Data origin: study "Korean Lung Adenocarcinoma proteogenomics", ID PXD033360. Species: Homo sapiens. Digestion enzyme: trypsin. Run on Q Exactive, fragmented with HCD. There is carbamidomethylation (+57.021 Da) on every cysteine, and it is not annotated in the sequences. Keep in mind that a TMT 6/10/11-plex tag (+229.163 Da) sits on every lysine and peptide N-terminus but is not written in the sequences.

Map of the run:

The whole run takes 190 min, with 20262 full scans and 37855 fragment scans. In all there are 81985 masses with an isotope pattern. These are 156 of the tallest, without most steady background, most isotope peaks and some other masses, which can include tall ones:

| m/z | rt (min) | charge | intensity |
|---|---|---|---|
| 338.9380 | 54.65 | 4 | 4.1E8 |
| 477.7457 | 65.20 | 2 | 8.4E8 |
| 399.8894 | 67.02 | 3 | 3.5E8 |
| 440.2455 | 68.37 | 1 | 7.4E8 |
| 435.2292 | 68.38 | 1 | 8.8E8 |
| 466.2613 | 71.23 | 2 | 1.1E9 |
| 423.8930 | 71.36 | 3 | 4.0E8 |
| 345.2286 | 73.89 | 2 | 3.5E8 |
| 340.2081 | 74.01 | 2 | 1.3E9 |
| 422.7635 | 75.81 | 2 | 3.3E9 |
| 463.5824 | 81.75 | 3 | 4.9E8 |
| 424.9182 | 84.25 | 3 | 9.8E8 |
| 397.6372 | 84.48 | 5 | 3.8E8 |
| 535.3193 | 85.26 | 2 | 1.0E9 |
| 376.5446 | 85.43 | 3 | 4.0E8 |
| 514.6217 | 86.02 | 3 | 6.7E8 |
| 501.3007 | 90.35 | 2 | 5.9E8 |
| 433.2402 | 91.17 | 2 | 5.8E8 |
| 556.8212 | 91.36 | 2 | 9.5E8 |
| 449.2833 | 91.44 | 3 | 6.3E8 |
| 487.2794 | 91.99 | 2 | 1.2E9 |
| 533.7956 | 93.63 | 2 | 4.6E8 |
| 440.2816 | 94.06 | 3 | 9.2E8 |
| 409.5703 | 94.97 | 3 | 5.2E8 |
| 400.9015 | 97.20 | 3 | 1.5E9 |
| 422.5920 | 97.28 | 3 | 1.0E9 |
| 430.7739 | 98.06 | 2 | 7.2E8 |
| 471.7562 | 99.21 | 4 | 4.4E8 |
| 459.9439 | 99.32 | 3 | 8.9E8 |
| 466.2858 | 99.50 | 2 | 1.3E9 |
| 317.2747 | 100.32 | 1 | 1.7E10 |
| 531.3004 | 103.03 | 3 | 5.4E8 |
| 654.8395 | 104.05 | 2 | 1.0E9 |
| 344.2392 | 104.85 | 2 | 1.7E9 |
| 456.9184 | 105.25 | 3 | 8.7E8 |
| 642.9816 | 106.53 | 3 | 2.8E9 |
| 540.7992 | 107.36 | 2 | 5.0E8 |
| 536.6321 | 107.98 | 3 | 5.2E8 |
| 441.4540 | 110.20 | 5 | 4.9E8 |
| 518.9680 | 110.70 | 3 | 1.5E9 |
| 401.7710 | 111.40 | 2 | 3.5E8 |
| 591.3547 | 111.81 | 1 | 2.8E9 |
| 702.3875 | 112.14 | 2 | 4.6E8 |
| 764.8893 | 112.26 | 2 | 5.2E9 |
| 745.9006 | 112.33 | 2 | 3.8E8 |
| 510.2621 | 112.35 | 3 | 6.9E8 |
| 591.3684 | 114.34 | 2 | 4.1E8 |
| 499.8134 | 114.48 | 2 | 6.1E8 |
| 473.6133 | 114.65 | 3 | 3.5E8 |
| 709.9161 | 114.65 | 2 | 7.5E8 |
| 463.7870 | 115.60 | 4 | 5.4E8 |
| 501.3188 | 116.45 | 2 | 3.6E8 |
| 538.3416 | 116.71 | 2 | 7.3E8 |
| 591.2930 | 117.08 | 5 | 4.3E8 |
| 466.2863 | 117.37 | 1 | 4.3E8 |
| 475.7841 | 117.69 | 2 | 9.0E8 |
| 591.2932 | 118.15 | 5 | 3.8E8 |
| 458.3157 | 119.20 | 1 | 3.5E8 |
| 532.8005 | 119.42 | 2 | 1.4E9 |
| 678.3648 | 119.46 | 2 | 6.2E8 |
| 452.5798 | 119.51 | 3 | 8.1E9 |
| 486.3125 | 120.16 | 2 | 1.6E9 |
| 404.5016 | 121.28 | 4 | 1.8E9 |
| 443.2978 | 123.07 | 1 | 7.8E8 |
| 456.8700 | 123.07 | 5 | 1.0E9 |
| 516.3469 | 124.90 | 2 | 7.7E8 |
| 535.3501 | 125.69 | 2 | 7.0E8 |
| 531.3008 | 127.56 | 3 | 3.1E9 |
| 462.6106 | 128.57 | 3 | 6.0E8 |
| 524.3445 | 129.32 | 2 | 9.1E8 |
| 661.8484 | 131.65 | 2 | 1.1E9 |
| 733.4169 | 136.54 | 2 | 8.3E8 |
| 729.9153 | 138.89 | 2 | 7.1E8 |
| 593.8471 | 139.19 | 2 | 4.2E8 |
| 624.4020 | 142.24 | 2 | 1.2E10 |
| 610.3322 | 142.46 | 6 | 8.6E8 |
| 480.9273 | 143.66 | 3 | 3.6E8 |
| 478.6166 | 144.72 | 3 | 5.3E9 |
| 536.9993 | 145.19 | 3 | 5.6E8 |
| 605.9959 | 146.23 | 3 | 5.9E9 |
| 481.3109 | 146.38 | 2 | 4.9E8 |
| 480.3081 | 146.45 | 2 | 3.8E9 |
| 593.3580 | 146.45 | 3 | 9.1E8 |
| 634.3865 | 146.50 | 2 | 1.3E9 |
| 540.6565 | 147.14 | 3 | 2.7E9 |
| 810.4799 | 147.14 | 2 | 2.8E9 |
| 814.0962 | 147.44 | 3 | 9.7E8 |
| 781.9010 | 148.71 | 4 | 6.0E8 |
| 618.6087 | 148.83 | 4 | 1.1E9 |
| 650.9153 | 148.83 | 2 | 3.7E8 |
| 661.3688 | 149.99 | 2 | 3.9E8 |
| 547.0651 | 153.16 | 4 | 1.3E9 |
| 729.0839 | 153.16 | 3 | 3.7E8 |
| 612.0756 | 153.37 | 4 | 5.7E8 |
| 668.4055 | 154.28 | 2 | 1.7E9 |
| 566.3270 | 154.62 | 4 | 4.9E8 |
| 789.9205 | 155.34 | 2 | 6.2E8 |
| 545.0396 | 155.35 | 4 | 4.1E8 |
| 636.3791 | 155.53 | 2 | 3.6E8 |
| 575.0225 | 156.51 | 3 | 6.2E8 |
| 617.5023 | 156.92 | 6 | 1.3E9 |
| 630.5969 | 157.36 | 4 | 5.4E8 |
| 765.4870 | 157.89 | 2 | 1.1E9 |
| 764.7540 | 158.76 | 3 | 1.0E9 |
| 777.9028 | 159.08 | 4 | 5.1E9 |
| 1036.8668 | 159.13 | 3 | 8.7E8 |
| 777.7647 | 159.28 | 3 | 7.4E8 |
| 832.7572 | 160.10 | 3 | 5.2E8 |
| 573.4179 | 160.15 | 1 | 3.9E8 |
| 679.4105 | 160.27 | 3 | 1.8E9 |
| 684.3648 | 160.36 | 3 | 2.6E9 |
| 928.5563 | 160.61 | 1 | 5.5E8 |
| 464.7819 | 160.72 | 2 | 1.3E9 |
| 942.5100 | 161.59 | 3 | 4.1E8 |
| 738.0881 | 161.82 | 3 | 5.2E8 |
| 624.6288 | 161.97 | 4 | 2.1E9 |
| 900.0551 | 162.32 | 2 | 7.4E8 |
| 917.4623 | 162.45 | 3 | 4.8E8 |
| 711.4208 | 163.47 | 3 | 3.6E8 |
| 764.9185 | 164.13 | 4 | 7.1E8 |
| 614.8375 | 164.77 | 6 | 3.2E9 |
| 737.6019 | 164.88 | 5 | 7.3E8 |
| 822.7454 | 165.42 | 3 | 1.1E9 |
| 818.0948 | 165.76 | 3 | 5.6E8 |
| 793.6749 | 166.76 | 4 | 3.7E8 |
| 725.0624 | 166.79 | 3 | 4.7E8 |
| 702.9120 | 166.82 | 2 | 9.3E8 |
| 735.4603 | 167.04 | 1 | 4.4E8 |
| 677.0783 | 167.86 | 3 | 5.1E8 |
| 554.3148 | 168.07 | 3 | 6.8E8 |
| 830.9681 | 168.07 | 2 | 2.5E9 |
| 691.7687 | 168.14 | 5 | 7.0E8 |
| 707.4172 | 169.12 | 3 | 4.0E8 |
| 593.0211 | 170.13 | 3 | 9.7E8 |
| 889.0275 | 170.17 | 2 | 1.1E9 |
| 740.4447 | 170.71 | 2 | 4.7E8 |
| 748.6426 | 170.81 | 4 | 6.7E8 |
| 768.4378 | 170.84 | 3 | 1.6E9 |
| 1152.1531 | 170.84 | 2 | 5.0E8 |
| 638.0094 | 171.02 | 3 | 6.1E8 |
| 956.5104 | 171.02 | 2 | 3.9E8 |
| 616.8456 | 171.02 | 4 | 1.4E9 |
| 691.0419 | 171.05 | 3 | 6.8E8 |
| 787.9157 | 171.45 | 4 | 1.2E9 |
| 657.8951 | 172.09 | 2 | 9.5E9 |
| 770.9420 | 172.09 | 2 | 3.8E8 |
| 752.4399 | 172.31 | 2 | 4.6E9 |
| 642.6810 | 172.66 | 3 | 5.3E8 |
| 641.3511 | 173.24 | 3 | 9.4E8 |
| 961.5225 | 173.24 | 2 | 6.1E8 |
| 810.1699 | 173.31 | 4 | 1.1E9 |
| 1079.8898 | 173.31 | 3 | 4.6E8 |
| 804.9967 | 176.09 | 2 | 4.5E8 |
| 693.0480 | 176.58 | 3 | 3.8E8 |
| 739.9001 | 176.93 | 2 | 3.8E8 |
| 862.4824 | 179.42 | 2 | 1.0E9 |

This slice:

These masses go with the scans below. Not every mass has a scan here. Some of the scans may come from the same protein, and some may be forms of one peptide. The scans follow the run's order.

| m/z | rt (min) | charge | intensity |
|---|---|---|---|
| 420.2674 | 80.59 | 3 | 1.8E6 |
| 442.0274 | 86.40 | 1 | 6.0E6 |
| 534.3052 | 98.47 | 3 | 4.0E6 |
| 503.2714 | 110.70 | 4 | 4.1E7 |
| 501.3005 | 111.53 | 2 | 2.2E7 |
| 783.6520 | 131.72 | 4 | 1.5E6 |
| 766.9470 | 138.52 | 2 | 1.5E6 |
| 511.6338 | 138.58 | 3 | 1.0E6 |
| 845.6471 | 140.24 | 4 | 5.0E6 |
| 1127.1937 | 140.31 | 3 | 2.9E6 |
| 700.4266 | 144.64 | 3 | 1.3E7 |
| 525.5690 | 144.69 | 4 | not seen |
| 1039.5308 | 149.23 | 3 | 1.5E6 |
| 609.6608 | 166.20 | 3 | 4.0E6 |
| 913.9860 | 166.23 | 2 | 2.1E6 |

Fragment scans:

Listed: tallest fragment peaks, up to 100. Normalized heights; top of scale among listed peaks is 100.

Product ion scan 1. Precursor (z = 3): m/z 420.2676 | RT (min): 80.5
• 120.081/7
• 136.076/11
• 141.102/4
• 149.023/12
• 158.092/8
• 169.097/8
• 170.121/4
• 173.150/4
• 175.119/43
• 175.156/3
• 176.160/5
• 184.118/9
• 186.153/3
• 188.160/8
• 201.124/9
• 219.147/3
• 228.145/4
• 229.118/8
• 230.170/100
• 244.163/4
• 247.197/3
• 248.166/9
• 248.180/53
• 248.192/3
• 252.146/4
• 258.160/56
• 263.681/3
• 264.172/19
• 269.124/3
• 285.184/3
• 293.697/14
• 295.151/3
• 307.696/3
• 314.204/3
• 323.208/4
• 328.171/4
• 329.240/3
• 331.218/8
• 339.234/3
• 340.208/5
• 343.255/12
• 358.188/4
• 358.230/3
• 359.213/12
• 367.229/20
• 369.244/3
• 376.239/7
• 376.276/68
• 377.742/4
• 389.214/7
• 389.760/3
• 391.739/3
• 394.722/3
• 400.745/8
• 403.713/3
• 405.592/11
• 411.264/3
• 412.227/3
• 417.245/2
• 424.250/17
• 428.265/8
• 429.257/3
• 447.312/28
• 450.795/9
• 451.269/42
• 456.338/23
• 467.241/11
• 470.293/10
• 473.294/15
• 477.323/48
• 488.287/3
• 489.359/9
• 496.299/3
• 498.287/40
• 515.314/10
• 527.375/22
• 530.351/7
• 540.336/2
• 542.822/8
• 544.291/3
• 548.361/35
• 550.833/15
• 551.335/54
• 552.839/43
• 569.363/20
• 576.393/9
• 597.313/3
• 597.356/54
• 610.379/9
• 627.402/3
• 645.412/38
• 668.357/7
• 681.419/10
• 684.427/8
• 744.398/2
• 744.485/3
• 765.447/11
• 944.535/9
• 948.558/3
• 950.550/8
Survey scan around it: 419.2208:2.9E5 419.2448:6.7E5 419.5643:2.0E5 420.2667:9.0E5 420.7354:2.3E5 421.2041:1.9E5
Call: ERVPATK, near certain
Protein: Vesicle transport protein USE1 (USE1, Q9NZ43)
Interpreted peaks:
* 376.276 = y1
* 477.323 = y2
* 548.361 = y3
* 645.412 = y4
* 323.208 = y4(2+)
* 744.485 = y5
* 450.795 = y6(2+)
* 359.213 = b1
* 515.314 = b2
* 258.160 = b2(2+)
* 307.696 = b3(2+)
* 391.739 = b5(2+)
* 530.351 = y3-H2O
* 627.402 = y4-H2O
* 314.204 = y4-H2O(2+)
* 498.287 = b2-NH3
* 597.356 = b3-NH3
* 765.447 = b5-NH3
* 331.218 = a1
* 230.170 = whole tag

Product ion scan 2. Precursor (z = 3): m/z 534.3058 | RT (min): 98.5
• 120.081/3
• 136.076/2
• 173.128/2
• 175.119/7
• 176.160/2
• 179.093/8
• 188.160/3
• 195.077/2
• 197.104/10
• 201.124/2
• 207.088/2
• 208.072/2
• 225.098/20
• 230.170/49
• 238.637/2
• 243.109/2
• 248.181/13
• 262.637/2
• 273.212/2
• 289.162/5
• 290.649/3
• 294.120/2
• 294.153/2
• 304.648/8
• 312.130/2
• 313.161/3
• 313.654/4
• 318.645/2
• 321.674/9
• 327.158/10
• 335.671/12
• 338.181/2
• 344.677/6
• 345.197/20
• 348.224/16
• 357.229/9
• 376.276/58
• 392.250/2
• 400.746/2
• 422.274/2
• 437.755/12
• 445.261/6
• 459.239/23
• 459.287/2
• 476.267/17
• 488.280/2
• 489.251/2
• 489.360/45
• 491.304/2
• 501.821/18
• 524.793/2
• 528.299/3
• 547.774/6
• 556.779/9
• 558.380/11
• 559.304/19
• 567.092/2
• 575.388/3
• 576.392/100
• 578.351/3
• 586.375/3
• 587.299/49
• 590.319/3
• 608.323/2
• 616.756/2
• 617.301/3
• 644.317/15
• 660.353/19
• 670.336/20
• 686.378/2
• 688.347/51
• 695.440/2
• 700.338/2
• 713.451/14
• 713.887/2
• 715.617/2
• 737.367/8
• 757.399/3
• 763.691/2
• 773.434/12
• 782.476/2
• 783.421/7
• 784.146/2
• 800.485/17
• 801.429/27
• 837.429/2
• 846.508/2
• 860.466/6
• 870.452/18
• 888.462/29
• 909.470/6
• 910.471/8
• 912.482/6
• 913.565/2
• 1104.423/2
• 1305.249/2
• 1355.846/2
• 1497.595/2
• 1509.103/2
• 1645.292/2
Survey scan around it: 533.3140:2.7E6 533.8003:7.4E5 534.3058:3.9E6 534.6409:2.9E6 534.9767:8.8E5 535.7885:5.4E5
Call: DNQTLSHSLK, near certain
Protein: Vesicle transport protein USE1 (USE1, Q9NZ43)
Interpreted peaks:
* 376.276 = y1
* 489.360 = y2
* 576.392 = y3
* 713.451 = y4
* 357.229 = y4(2+)
* 800.485 = y5
* 400.746 = y5(2+)
* 913.565 = y6
* 345.197 = b1
* 459.239 = b2
* 587.299 = b3
* 688.347 = b4
* 801.429 = b5
* 888.462 = b6
* 556.779 = b8(2+)
* 558.380 = y3-H2O
* 695.440 = y4-H2O
* 348.224 = y4-H2O(2+)
* 782.476 = y5-H2O
* 670.336 = b4-H2O
* 783.421 = b5-H2O
* 870.452 = b6-H2O
* 547.774 = b8-H2O(2+)
* 559.304 = a3
* 660.353 = a4
* 773.434 = a5
* 860.466 = a6
* 528.299 = precursor-H2O(3+)
* 173.128 = internal LS-CO
* 197.104 = internal SH-CO
* 201.124 = internal LS
* 207.088 = internal SH-H2O
* 225.098 = internal SH
* 243.109 = internal NQ
* 294.120 = internal SHS-H2O
* 312.130 = internal SHS
* 338.181 = internal LSH
* 230.170 = whole tag

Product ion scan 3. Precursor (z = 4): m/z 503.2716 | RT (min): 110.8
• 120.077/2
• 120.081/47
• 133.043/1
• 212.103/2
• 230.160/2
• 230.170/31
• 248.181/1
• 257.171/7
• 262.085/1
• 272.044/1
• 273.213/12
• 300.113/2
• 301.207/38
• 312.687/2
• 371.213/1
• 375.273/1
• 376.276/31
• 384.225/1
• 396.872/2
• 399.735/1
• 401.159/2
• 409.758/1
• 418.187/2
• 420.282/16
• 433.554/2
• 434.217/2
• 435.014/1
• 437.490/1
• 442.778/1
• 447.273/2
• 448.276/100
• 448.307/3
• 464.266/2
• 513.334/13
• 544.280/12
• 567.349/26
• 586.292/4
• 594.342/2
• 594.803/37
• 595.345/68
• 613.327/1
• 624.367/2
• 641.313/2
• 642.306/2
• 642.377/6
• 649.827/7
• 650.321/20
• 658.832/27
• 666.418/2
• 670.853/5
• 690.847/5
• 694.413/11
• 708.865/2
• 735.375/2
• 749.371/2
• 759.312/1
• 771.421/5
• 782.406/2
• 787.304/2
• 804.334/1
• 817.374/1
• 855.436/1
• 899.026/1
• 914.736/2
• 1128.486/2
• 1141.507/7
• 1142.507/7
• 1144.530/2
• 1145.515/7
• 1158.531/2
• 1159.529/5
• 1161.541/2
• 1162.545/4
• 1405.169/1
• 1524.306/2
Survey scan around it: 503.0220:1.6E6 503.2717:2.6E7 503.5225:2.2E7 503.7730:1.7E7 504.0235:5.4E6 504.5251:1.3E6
Call: AFFVQTCREEHK, near certain
Protein: High mobility group protein B1 (HMGB1, P09429) (or a close relative)
Interpreted peaks:
* 376.276 = y1
* 513.334 = y2
* 257.171 = y2(2+)
* 642.377 = y3
* 771.421 = y4
* 464.266 = y5(2+)
* 544.280 = y6(2+)
* 594.803 = y7(2+)
* 396.872 = y7(3+)
* 658.832 = y8(2+)
* 855.436 = y11(2+)
* 301.207 = b1
* 448.276 = b2
* 595.345 = b3
* 694.413 = b4
* 749.371 = b10(2+)
* 624.367 = y3-H2O
* 312.687 = y3-H2O(2+)
* 586.292 = y7-NH3(2+)
* 649.827 = y8-H2O(2+)
* 650.321 = y8-NH3(2+)
* 273.213 = a1
* 420.282 = a2
* 567.349 = a3
* 666.418 = a4
* 262.085 = internal TC
* 418.187 = internal TCR
* 120.081 = imm F
* 133.043 = imm C(cam)
* 230.170 = whole tag

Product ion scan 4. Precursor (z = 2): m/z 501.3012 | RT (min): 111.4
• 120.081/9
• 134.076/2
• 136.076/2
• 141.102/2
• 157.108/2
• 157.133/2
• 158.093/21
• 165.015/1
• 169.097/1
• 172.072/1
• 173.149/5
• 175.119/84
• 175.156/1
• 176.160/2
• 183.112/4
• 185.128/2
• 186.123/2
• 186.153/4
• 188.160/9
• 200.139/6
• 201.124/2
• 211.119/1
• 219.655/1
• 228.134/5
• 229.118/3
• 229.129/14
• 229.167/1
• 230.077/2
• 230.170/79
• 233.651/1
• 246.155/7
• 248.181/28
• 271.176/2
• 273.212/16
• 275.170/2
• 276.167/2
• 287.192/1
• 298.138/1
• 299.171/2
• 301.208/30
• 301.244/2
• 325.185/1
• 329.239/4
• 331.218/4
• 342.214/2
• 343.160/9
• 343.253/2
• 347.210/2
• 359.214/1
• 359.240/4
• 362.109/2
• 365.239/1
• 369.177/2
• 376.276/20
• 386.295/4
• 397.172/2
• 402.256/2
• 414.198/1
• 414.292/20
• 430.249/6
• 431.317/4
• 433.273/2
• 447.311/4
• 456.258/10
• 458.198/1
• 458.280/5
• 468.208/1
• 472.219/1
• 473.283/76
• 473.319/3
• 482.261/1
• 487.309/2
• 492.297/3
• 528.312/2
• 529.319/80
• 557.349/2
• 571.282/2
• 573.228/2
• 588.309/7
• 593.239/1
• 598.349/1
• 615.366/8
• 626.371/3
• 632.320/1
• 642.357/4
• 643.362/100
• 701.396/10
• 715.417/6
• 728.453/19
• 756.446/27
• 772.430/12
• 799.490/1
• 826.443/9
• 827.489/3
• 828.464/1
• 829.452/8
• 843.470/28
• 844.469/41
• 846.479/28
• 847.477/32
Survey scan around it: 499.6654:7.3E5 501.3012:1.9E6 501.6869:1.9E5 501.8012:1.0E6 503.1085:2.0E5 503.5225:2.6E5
Call: ALDNLAR, near certain
Protein: Apolipoprotein L1 (APOL1, O14791)
Interpreted peaks:
* 175.119 = y1
* 246.155 = y2
* 359.240 = y3
* 473.283 = y4
* 588.309 = y5
* 701.396 = y6
* 301.208 = b1
* 414.292 = b2
* 529.319 = b3
* 643.362 = b4
* 756.446 = b5
* 827.489 = b6
* 157.108 = y1-H2O
* 158.093 = y1-NH3
* 229.129 = y2-NH3
* 342.214 = y3-NH3
* 456.258 = y4-NH3
* 571.282 = y5-NH3
* 273.212 = a1
* 386.295 = a2
* 615.366 = a4
* 728.453 = a5
* 799.490 = a6
* 492.297 = precursor-H2O(2+)
* 157.133 = internal LA-CO
* 185.128 = internal LA
* 200.139 = internal NL-CO
* 201.124 = internal LD-CO
* 228.134 = internal NL
* 229.118 = internal LD
* 230.077 = internal DN
* 299.171 = internal NLA
* 343.160 = internal LDN
* 414.198 = internal DNLA
* 230.170 = whole tag

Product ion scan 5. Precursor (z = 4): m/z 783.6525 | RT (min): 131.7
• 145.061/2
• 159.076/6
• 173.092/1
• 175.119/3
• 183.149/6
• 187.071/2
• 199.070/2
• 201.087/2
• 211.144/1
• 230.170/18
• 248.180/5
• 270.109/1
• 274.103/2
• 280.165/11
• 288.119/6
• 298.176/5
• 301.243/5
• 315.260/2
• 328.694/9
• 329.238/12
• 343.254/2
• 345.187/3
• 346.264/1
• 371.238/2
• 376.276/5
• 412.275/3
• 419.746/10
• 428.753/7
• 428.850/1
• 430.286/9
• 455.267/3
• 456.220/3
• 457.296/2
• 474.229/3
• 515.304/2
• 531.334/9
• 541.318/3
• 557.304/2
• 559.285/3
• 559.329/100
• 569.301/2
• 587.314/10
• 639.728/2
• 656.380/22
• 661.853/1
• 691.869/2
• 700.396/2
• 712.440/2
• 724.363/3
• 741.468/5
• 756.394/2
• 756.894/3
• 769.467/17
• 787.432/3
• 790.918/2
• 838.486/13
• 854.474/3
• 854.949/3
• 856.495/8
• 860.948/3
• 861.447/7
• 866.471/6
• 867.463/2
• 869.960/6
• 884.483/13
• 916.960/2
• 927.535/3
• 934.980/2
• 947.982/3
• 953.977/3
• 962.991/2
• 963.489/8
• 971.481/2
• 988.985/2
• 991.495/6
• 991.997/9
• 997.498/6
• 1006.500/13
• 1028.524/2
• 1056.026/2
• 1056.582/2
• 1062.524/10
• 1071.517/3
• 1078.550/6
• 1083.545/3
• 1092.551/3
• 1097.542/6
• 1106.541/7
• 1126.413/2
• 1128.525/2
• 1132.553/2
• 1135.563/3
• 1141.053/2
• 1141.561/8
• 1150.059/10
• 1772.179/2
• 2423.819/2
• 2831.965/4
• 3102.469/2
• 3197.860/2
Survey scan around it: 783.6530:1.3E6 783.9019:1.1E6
Call: VTEPISAESGEQVERVNEPSILEM(ox)SR, very likely
Protein: Apolipoprotein L1 (APOL1, O14791)
Interpreted peaks:
* 175.119 = y1
* 329.238 = b1
* 430.286 = b2
* 559.329 = b3
* 656.380 = b4
* 769.467 = b5
* 856.495 = b6
* 927.535 = b7
* 1056.582 = b8
* 1092.551 = b18(2+)
* 345.187 = y3-CH4SO
* 474.229 = y4-CH4SO
* 587.314 = y5-CH4SO
* 700.396 = y6-CH4SO
* 787.432 = y7-CH4SO
* 884.483 = y8-CH4SO
* 412.275 = b2-H2O
* 541.318 = b3-H2O
* 838.486 = b6-H2O
* 1083.545 = b18-H2O(2+)
* 301.243 = a1
* 531.334 = a3
* 741.468 = a5
* 270.109 = internal SAE-H2O
* 274.103 = internal ESG
* 280.165 = internal PIS-H2O
* 288.119 = internal SAE
* 298.176 = internal PIS
* 230.170 = whole tag

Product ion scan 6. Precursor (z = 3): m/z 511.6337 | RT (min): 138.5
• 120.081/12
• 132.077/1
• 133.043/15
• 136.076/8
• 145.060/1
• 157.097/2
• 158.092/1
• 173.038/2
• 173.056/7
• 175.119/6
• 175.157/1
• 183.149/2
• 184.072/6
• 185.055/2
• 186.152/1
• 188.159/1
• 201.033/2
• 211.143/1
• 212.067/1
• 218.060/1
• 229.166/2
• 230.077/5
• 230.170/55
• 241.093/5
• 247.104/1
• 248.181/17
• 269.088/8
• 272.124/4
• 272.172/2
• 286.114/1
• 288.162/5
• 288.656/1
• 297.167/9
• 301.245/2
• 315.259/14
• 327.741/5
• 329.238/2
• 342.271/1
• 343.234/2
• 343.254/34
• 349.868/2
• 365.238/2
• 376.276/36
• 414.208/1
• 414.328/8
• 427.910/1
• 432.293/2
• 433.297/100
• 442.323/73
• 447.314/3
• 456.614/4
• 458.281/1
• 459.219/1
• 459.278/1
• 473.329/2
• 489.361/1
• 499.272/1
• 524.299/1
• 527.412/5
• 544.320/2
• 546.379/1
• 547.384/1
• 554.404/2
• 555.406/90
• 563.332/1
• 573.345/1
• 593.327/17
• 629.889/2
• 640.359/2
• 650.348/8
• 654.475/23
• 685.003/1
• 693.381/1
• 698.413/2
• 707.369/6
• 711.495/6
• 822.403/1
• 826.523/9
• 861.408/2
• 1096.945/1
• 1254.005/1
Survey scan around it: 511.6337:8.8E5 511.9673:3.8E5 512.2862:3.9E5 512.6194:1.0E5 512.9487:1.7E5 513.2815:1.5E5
Call: IVIVGDGGCGK, near certain
Protein: Rho-related GTP-binding protein RhoF (RHOF, Q9HBH0)
Interpreted peaks:
* 376.276 = y1
* 433.297 = y2
* 593.327 = y3
* 297.167 = y3(2+)
* 650.348 = y4
* 707.369 = y5
* 822.403 = y6
* 343.254 = b1
* 442.323 = b2
* 555.406 = b3
* 654.475 = b4
* 711.495 = b5
* 826.523 = b6
* 288.656 = y3-NH3(2+)
* 861.408 = y7-H2O
* 315.259 = a1
* 414.328 = a2
* 527.412 = a3
* 145.060 = internal GD-CO
* 157.097 = internal VG
* 173.056 = internal GD
* 218.060 = internal GC
* 230.077 = internal GDG
* 272.124 = internal VGD
* 133.043 = imm C(cam)
* 230.170 = whole tag

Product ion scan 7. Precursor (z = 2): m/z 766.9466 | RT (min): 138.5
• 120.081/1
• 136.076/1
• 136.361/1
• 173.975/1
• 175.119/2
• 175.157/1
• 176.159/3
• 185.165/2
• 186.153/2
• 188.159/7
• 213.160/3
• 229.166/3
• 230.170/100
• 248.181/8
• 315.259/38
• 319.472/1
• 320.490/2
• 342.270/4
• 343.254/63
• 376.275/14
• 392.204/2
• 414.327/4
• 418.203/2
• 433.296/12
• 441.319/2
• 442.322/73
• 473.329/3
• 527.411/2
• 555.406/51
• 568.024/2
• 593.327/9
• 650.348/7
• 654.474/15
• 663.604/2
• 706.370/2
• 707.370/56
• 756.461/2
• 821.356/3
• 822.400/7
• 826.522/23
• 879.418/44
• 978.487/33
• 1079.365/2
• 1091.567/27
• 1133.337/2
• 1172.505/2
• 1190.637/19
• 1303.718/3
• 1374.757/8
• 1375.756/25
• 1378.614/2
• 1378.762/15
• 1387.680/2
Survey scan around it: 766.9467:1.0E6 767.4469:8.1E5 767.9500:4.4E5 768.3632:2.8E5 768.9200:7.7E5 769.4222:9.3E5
The same neutral mass as scan 6, at another charge and at about the same time. Recurring here: that scan's b4, b6, y1, y2, y3, y4, y5 and y6.
Call: IVIVGDGGCGK, near certain
Protein: Rho-related GTP-binding protein RhoF (RHOF, Q9HBH0)
Interpreted peaks:
* 376.275 = y1
* 433.296 = y2
* 593.327 = y3
* 650.348 = y4
* 707.370 = y5
* 822.400 = y6
* 879.418 = y7
* 978.487 = y8
* 1091.567 = y9
* 1190.637 = y10
* 343.254 = b1
* 442.322 = b2
* 555.406 = b3
* 654.474 = b4
* 826.522 = b6
* 315.259 = a1
* 414.327 = a2
* 527.411 = a3
* 185.165 = internal VI-CO
* 213.160 = internal VI
* 230.170 = whole tag

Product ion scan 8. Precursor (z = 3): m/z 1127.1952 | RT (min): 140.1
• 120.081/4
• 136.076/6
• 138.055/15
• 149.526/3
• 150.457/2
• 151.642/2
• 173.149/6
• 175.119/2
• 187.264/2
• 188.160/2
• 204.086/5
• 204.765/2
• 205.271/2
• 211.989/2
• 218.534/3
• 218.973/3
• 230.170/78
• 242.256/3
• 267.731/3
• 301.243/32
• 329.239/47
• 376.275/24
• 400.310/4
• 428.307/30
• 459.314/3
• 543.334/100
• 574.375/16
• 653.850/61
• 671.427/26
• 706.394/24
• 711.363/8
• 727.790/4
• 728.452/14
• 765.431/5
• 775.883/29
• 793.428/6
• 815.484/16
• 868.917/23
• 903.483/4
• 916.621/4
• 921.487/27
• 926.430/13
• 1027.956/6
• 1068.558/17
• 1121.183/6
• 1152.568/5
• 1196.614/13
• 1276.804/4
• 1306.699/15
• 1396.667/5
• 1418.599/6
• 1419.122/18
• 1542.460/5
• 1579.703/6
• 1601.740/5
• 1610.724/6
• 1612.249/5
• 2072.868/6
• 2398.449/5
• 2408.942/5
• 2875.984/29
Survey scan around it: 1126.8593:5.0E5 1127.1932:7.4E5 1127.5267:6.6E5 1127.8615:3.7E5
Call: VVDYSQFQESDDADEDYGRDSGPPTK selected as M+1, near certain
Protein: Nuclear ubiquitous casein and cyclin-dependent kinase substrate 1 (NUCKS1, Q9H1E3)
Interpreted peaks:
* 376.275 = y1
* 574.375 = y3
* 671.427 = y4
* 728.452 = y5
* 815.484 = y6
* 1306.699 = y10
* 653.850 = y10(2+)
* 711.363 = y11(2+)
* 775.883 = y12(2+)
* 868.917 = y14(2+)
* 926.430 = y15(2+)
* 329.239 = b1
* 428.307 = b2
* 543.334 = b3
* 706.394 = b4
* 793.428 = b5
* 921.487 = b6
* 1068.558 = b7
* 1196.614 = b8
* 2072.868 = b16
* 459.314 = y2-H2O
* 903.483 = b6-H2O
* 301.243 = a1
* 400.310 = a2
* 765.431 = a5
* 1121.183 = precursor-NH3(3+)
* 120.081 = imm F
* 136.076 = imm Y
* 230.170 = whole tag

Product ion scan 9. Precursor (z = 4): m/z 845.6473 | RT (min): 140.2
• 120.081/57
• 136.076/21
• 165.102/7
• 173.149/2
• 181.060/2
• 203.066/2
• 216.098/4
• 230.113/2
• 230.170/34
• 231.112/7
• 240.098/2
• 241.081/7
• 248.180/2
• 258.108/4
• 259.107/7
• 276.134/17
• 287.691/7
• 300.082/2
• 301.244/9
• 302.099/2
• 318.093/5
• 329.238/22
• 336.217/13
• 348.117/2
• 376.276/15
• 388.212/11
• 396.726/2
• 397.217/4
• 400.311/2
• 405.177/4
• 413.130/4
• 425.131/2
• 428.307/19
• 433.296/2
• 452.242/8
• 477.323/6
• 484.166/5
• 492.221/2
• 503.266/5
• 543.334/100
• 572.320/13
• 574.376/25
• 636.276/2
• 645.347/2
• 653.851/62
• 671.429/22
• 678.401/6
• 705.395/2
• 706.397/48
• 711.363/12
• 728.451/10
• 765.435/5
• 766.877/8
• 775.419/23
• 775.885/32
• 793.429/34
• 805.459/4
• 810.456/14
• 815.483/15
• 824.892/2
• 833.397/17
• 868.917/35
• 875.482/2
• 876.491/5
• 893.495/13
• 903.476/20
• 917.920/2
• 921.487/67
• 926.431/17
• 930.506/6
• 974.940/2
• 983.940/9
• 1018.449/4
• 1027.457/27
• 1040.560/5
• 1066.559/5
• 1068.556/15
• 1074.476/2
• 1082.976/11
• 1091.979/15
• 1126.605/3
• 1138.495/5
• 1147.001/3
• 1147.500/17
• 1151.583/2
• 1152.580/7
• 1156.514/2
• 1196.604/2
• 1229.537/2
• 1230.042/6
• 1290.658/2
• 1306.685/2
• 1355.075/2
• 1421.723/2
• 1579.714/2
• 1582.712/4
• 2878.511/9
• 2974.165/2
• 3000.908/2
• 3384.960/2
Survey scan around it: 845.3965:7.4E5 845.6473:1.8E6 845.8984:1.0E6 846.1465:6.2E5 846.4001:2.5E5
Call: VVDYSQFQESDDADEDYGRDSGPPTK selected as M+1, near certain
Protein: Nuclear ubiquitous casein and cyclin-dependent kinase substrate 1 (NUCKS1, Q9H1E3)
Interpreted peaks:
* 376.276 = y1
* 477.323 = y2
* 574.376 = y3
* 287.691 = y3(2+)
* 671.429 = y4
* 336.217 = y4(2+)
* 728.451 = y5
* 815.483 = y6
* 930.506 = y7
* 572.320 = y9(2+)
* 1306.685 = y10
* 653.851 = y10(2+)
* 1421.723 = y11
* 711.363 = y11(2+)
* 775.885 = y12(2+)
* 833.397 = y13(2+)
* 868.917 = y14(2+)
* 926.431 = y15(2+)
* 983.940 = y16(2+)
* 1027.457 = y17(2+)
* 1091.979 = y18(2+)
* 1229.537 = y20(2+)
* 329.238 = b1
* 428.307 = b2
* 543.334 = b3
* 706.397 = b4
* 793.429 = b5
* 921.487 = b6
* 1068.556 = b7
* 1196.604 = b8
* 1126.605 = y9-NH3
* 766.877 = y12-H2O(2+)
* 824.892 = y13-NH3(2+)
* 917.920 = y15-NH3(2+)
* 974.940 = y16-H2O(2+)
* 1018.449 = y17-H2O(2+)
* 1082.976 = y18-H2O(2+)
* 1147.001 = y19-H2O(2+)
* 1147.500 = y19-NH3(2+)
* 775.419 = b5-H2O
* 903.476 = b6-H2O
* 301.244 = a1
* 400.311 = a2
* 678.401 = a4
* 765.435 = a5
* 893.495 = a6
* 1040.560 = a7
* 203.066 = internal SD
* 216.098 = internal SQ
* 230.113 = internal QE-CO
* 240.098 = internal QE-H2O
* 258.108 = internal QE
* 276.134 = internal QF
* 300.082 = internal SDD-H2O
* 302.099 = internal DDA
* 318.093 = internal SDD
* 405.177 = internal FQE
* 492.221 = internal DYGR
* 120.081 = imm F
* 136.076 = imm Y
* 230.170 = whole tag
* 1230.042 = y20(2+) 13C

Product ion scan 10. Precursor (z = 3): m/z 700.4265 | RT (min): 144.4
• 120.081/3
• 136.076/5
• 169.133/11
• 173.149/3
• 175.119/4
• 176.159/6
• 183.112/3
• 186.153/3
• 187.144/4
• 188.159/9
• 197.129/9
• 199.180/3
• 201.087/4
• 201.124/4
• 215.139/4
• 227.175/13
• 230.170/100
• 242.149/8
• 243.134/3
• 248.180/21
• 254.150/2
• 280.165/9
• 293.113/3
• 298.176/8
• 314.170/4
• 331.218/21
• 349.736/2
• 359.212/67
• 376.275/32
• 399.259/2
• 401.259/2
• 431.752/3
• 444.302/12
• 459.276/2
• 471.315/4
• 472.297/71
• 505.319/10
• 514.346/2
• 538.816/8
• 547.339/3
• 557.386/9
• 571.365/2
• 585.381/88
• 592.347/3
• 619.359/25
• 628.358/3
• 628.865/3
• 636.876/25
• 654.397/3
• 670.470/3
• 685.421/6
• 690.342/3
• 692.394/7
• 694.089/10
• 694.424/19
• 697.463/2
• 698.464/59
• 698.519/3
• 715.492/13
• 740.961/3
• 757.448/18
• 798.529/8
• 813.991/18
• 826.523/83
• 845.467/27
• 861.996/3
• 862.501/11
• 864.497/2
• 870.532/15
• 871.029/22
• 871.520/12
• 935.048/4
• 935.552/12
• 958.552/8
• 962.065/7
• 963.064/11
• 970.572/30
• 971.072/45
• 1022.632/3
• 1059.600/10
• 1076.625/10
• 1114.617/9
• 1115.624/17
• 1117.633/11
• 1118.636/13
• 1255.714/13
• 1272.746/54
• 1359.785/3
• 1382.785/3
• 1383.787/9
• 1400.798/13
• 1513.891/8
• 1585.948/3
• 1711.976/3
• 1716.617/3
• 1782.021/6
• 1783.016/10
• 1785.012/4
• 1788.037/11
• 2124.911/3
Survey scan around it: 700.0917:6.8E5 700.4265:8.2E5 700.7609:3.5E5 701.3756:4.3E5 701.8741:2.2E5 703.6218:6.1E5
Call: ELLLQPVTISRNEK selected as M+1, near certain
Protein: Actin-related protein 2/3 complex subunit 4 (ARPC4, P59998)
Interpreted peaks:
* 376.275 = y1
* 505.319 = y2
* 619.359 = y3
* 862.501 = y5
* 431.752 = y5(2+)
* 1076.625 = y7
* 538.816 = y7(2+)
* 1272.746 = y9
* 636.876 = y9(2+)
* 1400.798 = y10
* 1513.891 = y11
* 757.448 = y11(2+)
* 813.991 = y12(2+)
* 870.532 = y13(2+)
* 359.212 = b1
* 472.297 = b2
* 585.381 = b3
* 698.464 = b4
* 826.523 = b5
* 861.996 = b13(2+)
* 845.467 = y5-NH3
* 958.552 = y6-NH3
* 1059.600 = y7-NH3
* 1255.714 = y9-NH3
* 628.358 = y9-NH3(2+)
* 1382.785 = y10-H2O
* 1383.787 = y10-NH3
* 692.394 = y10-NH3(2+)
* 331.218 = a1
* 444.302 = a2
* 557.386 = a3
* 670.470 = a4
* 798.529 = a5
* 694.089 = precursor-H2O(3+)
* 169.133 = internal PV-CO
* 183.112 = internal VT-H2O
* 187.144 = internal TI-CO
* 197.129 = internal PV
* 199.180 = internal LL-CO
* 201.124 = internal VT
* 215.139 = internal TI
* 227.175 = internal LL
* 242.149 = internal LQ
* 280.165 = internal PVT-H2O
* 298.176 = internal PVT
* 654.397 = internal PVTISR
* 230.170 = whole tag
* 628.865 = y9-NH3(2+) 13C
* 694.424 = precursor-H2O(3+) 13C
* 871.029 = y13(2+) 13C

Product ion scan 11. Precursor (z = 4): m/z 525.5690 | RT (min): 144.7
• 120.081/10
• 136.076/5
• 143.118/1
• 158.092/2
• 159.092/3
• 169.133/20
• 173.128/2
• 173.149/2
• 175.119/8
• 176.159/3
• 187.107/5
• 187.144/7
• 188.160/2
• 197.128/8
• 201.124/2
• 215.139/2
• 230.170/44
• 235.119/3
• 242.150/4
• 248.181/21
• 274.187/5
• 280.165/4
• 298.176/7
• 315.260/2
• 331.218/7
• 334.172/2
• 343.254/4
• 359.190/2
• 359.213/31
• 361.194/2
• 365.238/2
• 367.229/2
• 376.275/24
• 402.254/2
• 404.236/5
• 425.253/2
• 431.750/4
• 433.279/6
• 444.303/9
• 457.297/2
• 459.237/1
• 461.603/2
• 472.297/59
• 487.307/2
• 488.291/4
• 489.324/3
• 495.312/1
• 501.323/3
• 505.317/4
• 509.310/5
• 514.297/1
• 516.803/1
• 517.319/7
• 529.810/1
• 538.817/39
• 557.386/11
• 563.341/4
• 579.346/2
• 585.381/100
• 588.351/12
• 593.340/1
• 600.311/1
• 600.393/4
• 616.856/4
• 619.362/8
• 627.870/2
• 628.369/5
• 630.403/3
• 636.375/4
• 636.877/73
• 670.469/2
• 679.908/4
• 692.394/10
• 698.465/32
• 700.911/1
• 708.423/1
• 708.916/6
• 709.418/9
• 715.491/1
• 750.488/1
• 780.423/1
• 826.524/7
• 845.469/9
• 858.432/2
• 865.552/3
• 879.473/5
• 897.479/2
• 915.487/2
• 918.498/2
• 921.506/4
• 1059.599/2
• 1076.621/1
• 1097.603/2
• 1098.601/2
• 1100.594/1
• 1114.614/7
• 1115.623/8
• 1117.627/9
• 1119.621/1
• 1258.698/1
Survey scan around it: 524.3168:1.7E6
Call: ELLLQPVTISRNEK selected as M+1, very likely
Protein: Actin-related protein 2/3 complex subunit 4 (ARPC4, P59998)
Interpreted peaks:
* 376.275 = y1
* 505.317 = y2
* 619.362 = y3
* 431.750 = y5(2+)
* 488.291 = y6(2+)
* 1076.621 = y7
* 538.817 = y7(2+)
* 588.351 = y8(2+)
* 636.877 = y9(2+)
* 700.911 = y10(2+)
* 359.213 = b1
* 472.297 = b2
* 585.381 = b3
* 698.465 = b4
* 826.524 = b5
* 487.307 = y2-H2O
* 845.469 = y5-NH3
* 1059.599 = y7-NH3
* 529.810 = y7-H2O(2+)
* 579.346 = y8-H2O(2+)
* 627.870 = y9-H2O(2+)
* 628.369 = y9-NH3(2+)
* 692.394 = y10-NH3(2+)
* 331.218 = a1
* 444.303 = a2
* 557.386 = a3
* 670.469 = a4
* 169.133 = internal PV-CO
* 173.128 = internal VT-CO
* 187.144 = internal TI-CO
* 197.128 = internal PV
* 201.124 = internal VT
* 215.139 = internal TI
* 242.150 = internal LQ
* 280.165 = internal PVT-H2O
* 298.176 = internal PVT
* 230.170 = whole tag

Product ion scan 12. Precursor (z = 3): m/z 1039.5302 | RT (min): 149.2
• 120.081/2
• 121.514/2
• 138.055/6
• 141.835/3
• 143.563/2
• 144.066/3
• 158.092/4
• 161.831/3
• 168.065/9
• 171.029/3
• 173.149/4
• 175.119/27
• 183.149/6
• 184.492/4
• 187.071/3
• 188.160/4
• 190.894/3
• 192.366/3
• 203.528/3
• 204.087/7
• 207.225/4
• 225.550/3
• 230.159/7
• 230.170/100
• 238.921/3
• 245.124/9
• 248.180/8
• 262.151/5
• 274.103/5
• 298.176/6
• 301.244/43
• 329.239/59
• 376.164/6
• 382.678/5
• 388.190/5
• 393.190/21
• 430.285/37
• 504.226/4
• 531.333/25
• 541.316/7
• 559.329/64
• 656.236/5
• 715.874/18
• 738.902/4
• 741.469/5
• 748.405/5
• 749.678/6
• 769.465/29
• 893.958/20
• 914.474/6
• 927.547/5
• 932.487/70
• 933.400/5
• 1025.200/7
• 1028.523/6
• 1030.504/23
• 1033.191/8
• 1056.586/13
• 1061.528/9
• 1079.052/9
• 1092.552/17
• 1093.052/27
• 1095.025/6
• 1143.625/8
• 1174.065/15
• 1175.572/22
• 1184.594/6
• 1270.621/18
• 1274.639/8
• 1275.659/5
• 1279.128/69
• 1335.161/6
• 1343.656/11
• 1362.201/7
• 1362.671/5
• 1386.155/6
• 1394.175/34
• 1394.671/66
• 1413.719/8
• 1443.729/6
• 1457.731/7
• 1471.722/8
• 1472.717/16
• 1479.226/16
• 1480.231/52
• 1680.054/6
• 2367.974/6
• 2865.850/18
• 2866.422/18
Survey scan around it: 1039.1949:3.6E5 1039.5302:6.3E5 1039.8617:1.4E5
Call: VTEPISAESGEQVERVNEPSILEMSR selected as M+1, near certain
Protein: Apolipoprotein L1 (APOL1, O14791)
Interpreted peaks:
* 175.119 = y1
* 262.151 = y2
* 393.190 = y3
* 748.405 = y6
* 932.487 = y8
* 1061.528 = y9
* 1175.572 = y10
* 1274.639 = y11
* 715.874 = y12(2+)
* 893.958 = y15(2+)
* 1030.504 = y18(2+)
* 1095.025 = y19(2+)
* 1174.065 = y21(2+)
* 1279.128 = y23(2+)
* 1343.656 = y24(2+)
* 1394.175 = y25(2+)
* 329.239 = b1
* 430.285 = b2
* 559.329 = b3
* 769.465 = b5
* 1056.586 = b8
* 1457.731 = b12
* 1092.552 = b18(2+)
* 1184.594 = b20(2+)
* 1362.201 = b23(2+)
* 158.092 = y1-NH3
* 245.124 = y2-NH3
* 376.164 = y3-NH3
* 504.226 = y4-H2O
* 914.474 = y8-H2O
* 1413.719 = y12-NH3
* 1270.621 = y23-NH3(2+)
* 541.316 = b3-H2O
* 301.244 = a1
* 531.333 = a3
* 741.469 = a5
* 1033.191 = precursor-H2O(3+)
* 187.071 = internal GE
* 274.103 = internal ESG
* 298.176 = internal PIS
* 230.170 = whole tag
* 1093.052 = b18(2+) 13C
* 1394.671 = y25(2+) 13C

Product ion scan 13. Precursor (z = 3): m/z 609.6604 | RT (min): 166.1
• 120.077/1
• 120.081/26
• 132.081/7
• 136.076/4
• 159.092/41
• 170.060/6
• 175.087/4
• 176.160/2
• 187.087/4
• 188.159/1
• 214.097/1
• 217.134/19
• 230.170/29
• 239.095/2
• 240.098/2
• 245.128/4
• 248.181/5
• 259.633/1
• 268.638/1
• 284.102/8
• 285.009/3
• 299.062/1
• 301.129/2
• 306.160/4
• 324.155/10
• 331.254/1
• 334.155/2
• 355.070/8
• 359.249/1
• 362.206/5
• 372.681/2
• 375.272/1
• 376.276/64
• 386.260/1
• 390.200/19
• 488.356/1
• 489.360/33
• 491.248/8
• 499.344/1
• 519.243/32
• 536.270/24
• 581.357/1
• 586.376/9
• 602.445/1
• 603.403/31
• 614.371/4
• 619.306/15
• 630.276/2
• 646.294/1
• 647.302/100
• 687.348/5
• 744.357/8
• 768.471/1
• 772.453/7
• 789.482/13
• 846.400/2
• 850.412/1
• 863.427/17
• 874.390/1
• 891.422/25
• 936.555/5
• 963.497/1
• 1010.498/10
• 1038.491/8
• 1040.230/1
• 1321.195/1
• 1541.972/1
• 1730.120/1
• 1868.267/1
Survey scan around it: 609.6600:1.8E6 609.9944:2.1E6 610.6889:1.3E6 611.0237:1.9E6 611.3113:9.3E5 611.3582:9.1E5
Call: CEQPFFWNIK, near certain
Protein: WD repeat and FYVE domain-containing protein 1 (WDFY1, Q8IWB7)
Interpreted peaks:
* 376.276 = y1
* 489.360 = y2
* 603.403 = y3
* 789.482 = y4
* 936.555 = y5
* 390.200 = b1
* 519.243 = b2
* 647.302 = b3
* 744.357 = b4
* 891.422 = b5
* 1038.491 = b6
* 359.249 = y1-NH3
* 586.376 = y3-NH3
* 772.453 = y4-NH3
* 630.276 = b3-NH3
* 874.390 = b5-NH3
* 362.206 = a1
* 491.248 = a2
* 619.306 = a3
* 863.427 = a5
* 1010.498 = a6
* 217.134 = internal PF-CO
* 245.128 = internal PF
* 301.129 = internal WN
* 306.160 = internal FW-CO
* 334.155 = internal FW
* 120.081 = imm F
* 159.092 = imm W
* 230.170 = whole tag

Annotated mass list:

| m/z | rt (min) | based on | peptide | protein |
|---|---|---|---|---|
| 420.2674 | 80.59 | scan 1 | ERVPATK | USE1 |
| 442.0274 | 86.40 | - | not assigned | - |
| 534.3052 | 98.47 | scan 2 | DNQTLSHSLK | USE1 |
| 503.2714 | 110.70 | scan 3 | AFFVQTCREEHK | HMGB1 (or a close relative) |
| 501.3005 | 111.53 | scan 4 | ALDNLAR | APOL1 |
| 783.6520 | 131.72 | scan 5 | VTEPISAESGEQVERVNEPSILEM(ox)SR | APOL1 |
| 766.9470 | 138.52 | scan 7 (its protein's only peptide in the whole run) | IVIVGDGGCGK | RHOF (rests on one peptide) |
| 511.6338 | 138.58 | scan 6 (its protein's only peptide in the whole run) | IVIVGDGGCGK | RHOF (rests on one peptide) |
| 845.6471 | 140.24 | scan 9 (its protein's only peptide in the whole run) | VVDYSQFQESDDADEDYGRDSGPPTK selected as M+1 | NUCKS1 (rests on one peptide) |
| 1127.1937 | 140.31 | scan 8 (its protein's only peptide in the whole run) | VVDYSQFQESDDADEDYGRDSGPPTK selected as M+1 | NUCKS1 (rests on one peptide) |
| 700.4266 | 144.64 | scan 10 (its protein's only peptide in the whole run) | ELLLQPVTISRNEK selected as M+1 | ARPC4 (rests on one peptide) |
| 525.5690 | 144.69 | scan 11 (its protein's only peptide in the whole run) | ELLLQPVTISRNEK selected as M+1 | ARPC4 (rests on one peptide) |
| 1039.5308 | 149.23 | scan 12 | VTEPISAESGEQVERVNEPSILEMSR selected as M+1 | APOL1 |
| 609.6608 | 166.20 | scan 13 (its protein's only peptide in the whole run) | CEQPFFWNIK | WDFY1 (rests on one peptide) |
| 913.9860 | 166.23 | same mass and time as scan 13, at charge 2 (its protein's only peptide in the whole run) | CEQPFFWNIK | WDFY1 (rests on one peptide) |

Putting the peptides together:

- Scans 1 and 2: 2 peptides of Vesicle transport protein USE1 (USE1, Q9NZ43). These scans cover residues 101-107 and 197-206 of its 259 residues.
- Scans 4, 5 and 12: 2 peptides of Apolipoprotein L1 (APOL1, O14791). These scans cover residues 114-120 and 306-331 of its 398 residues.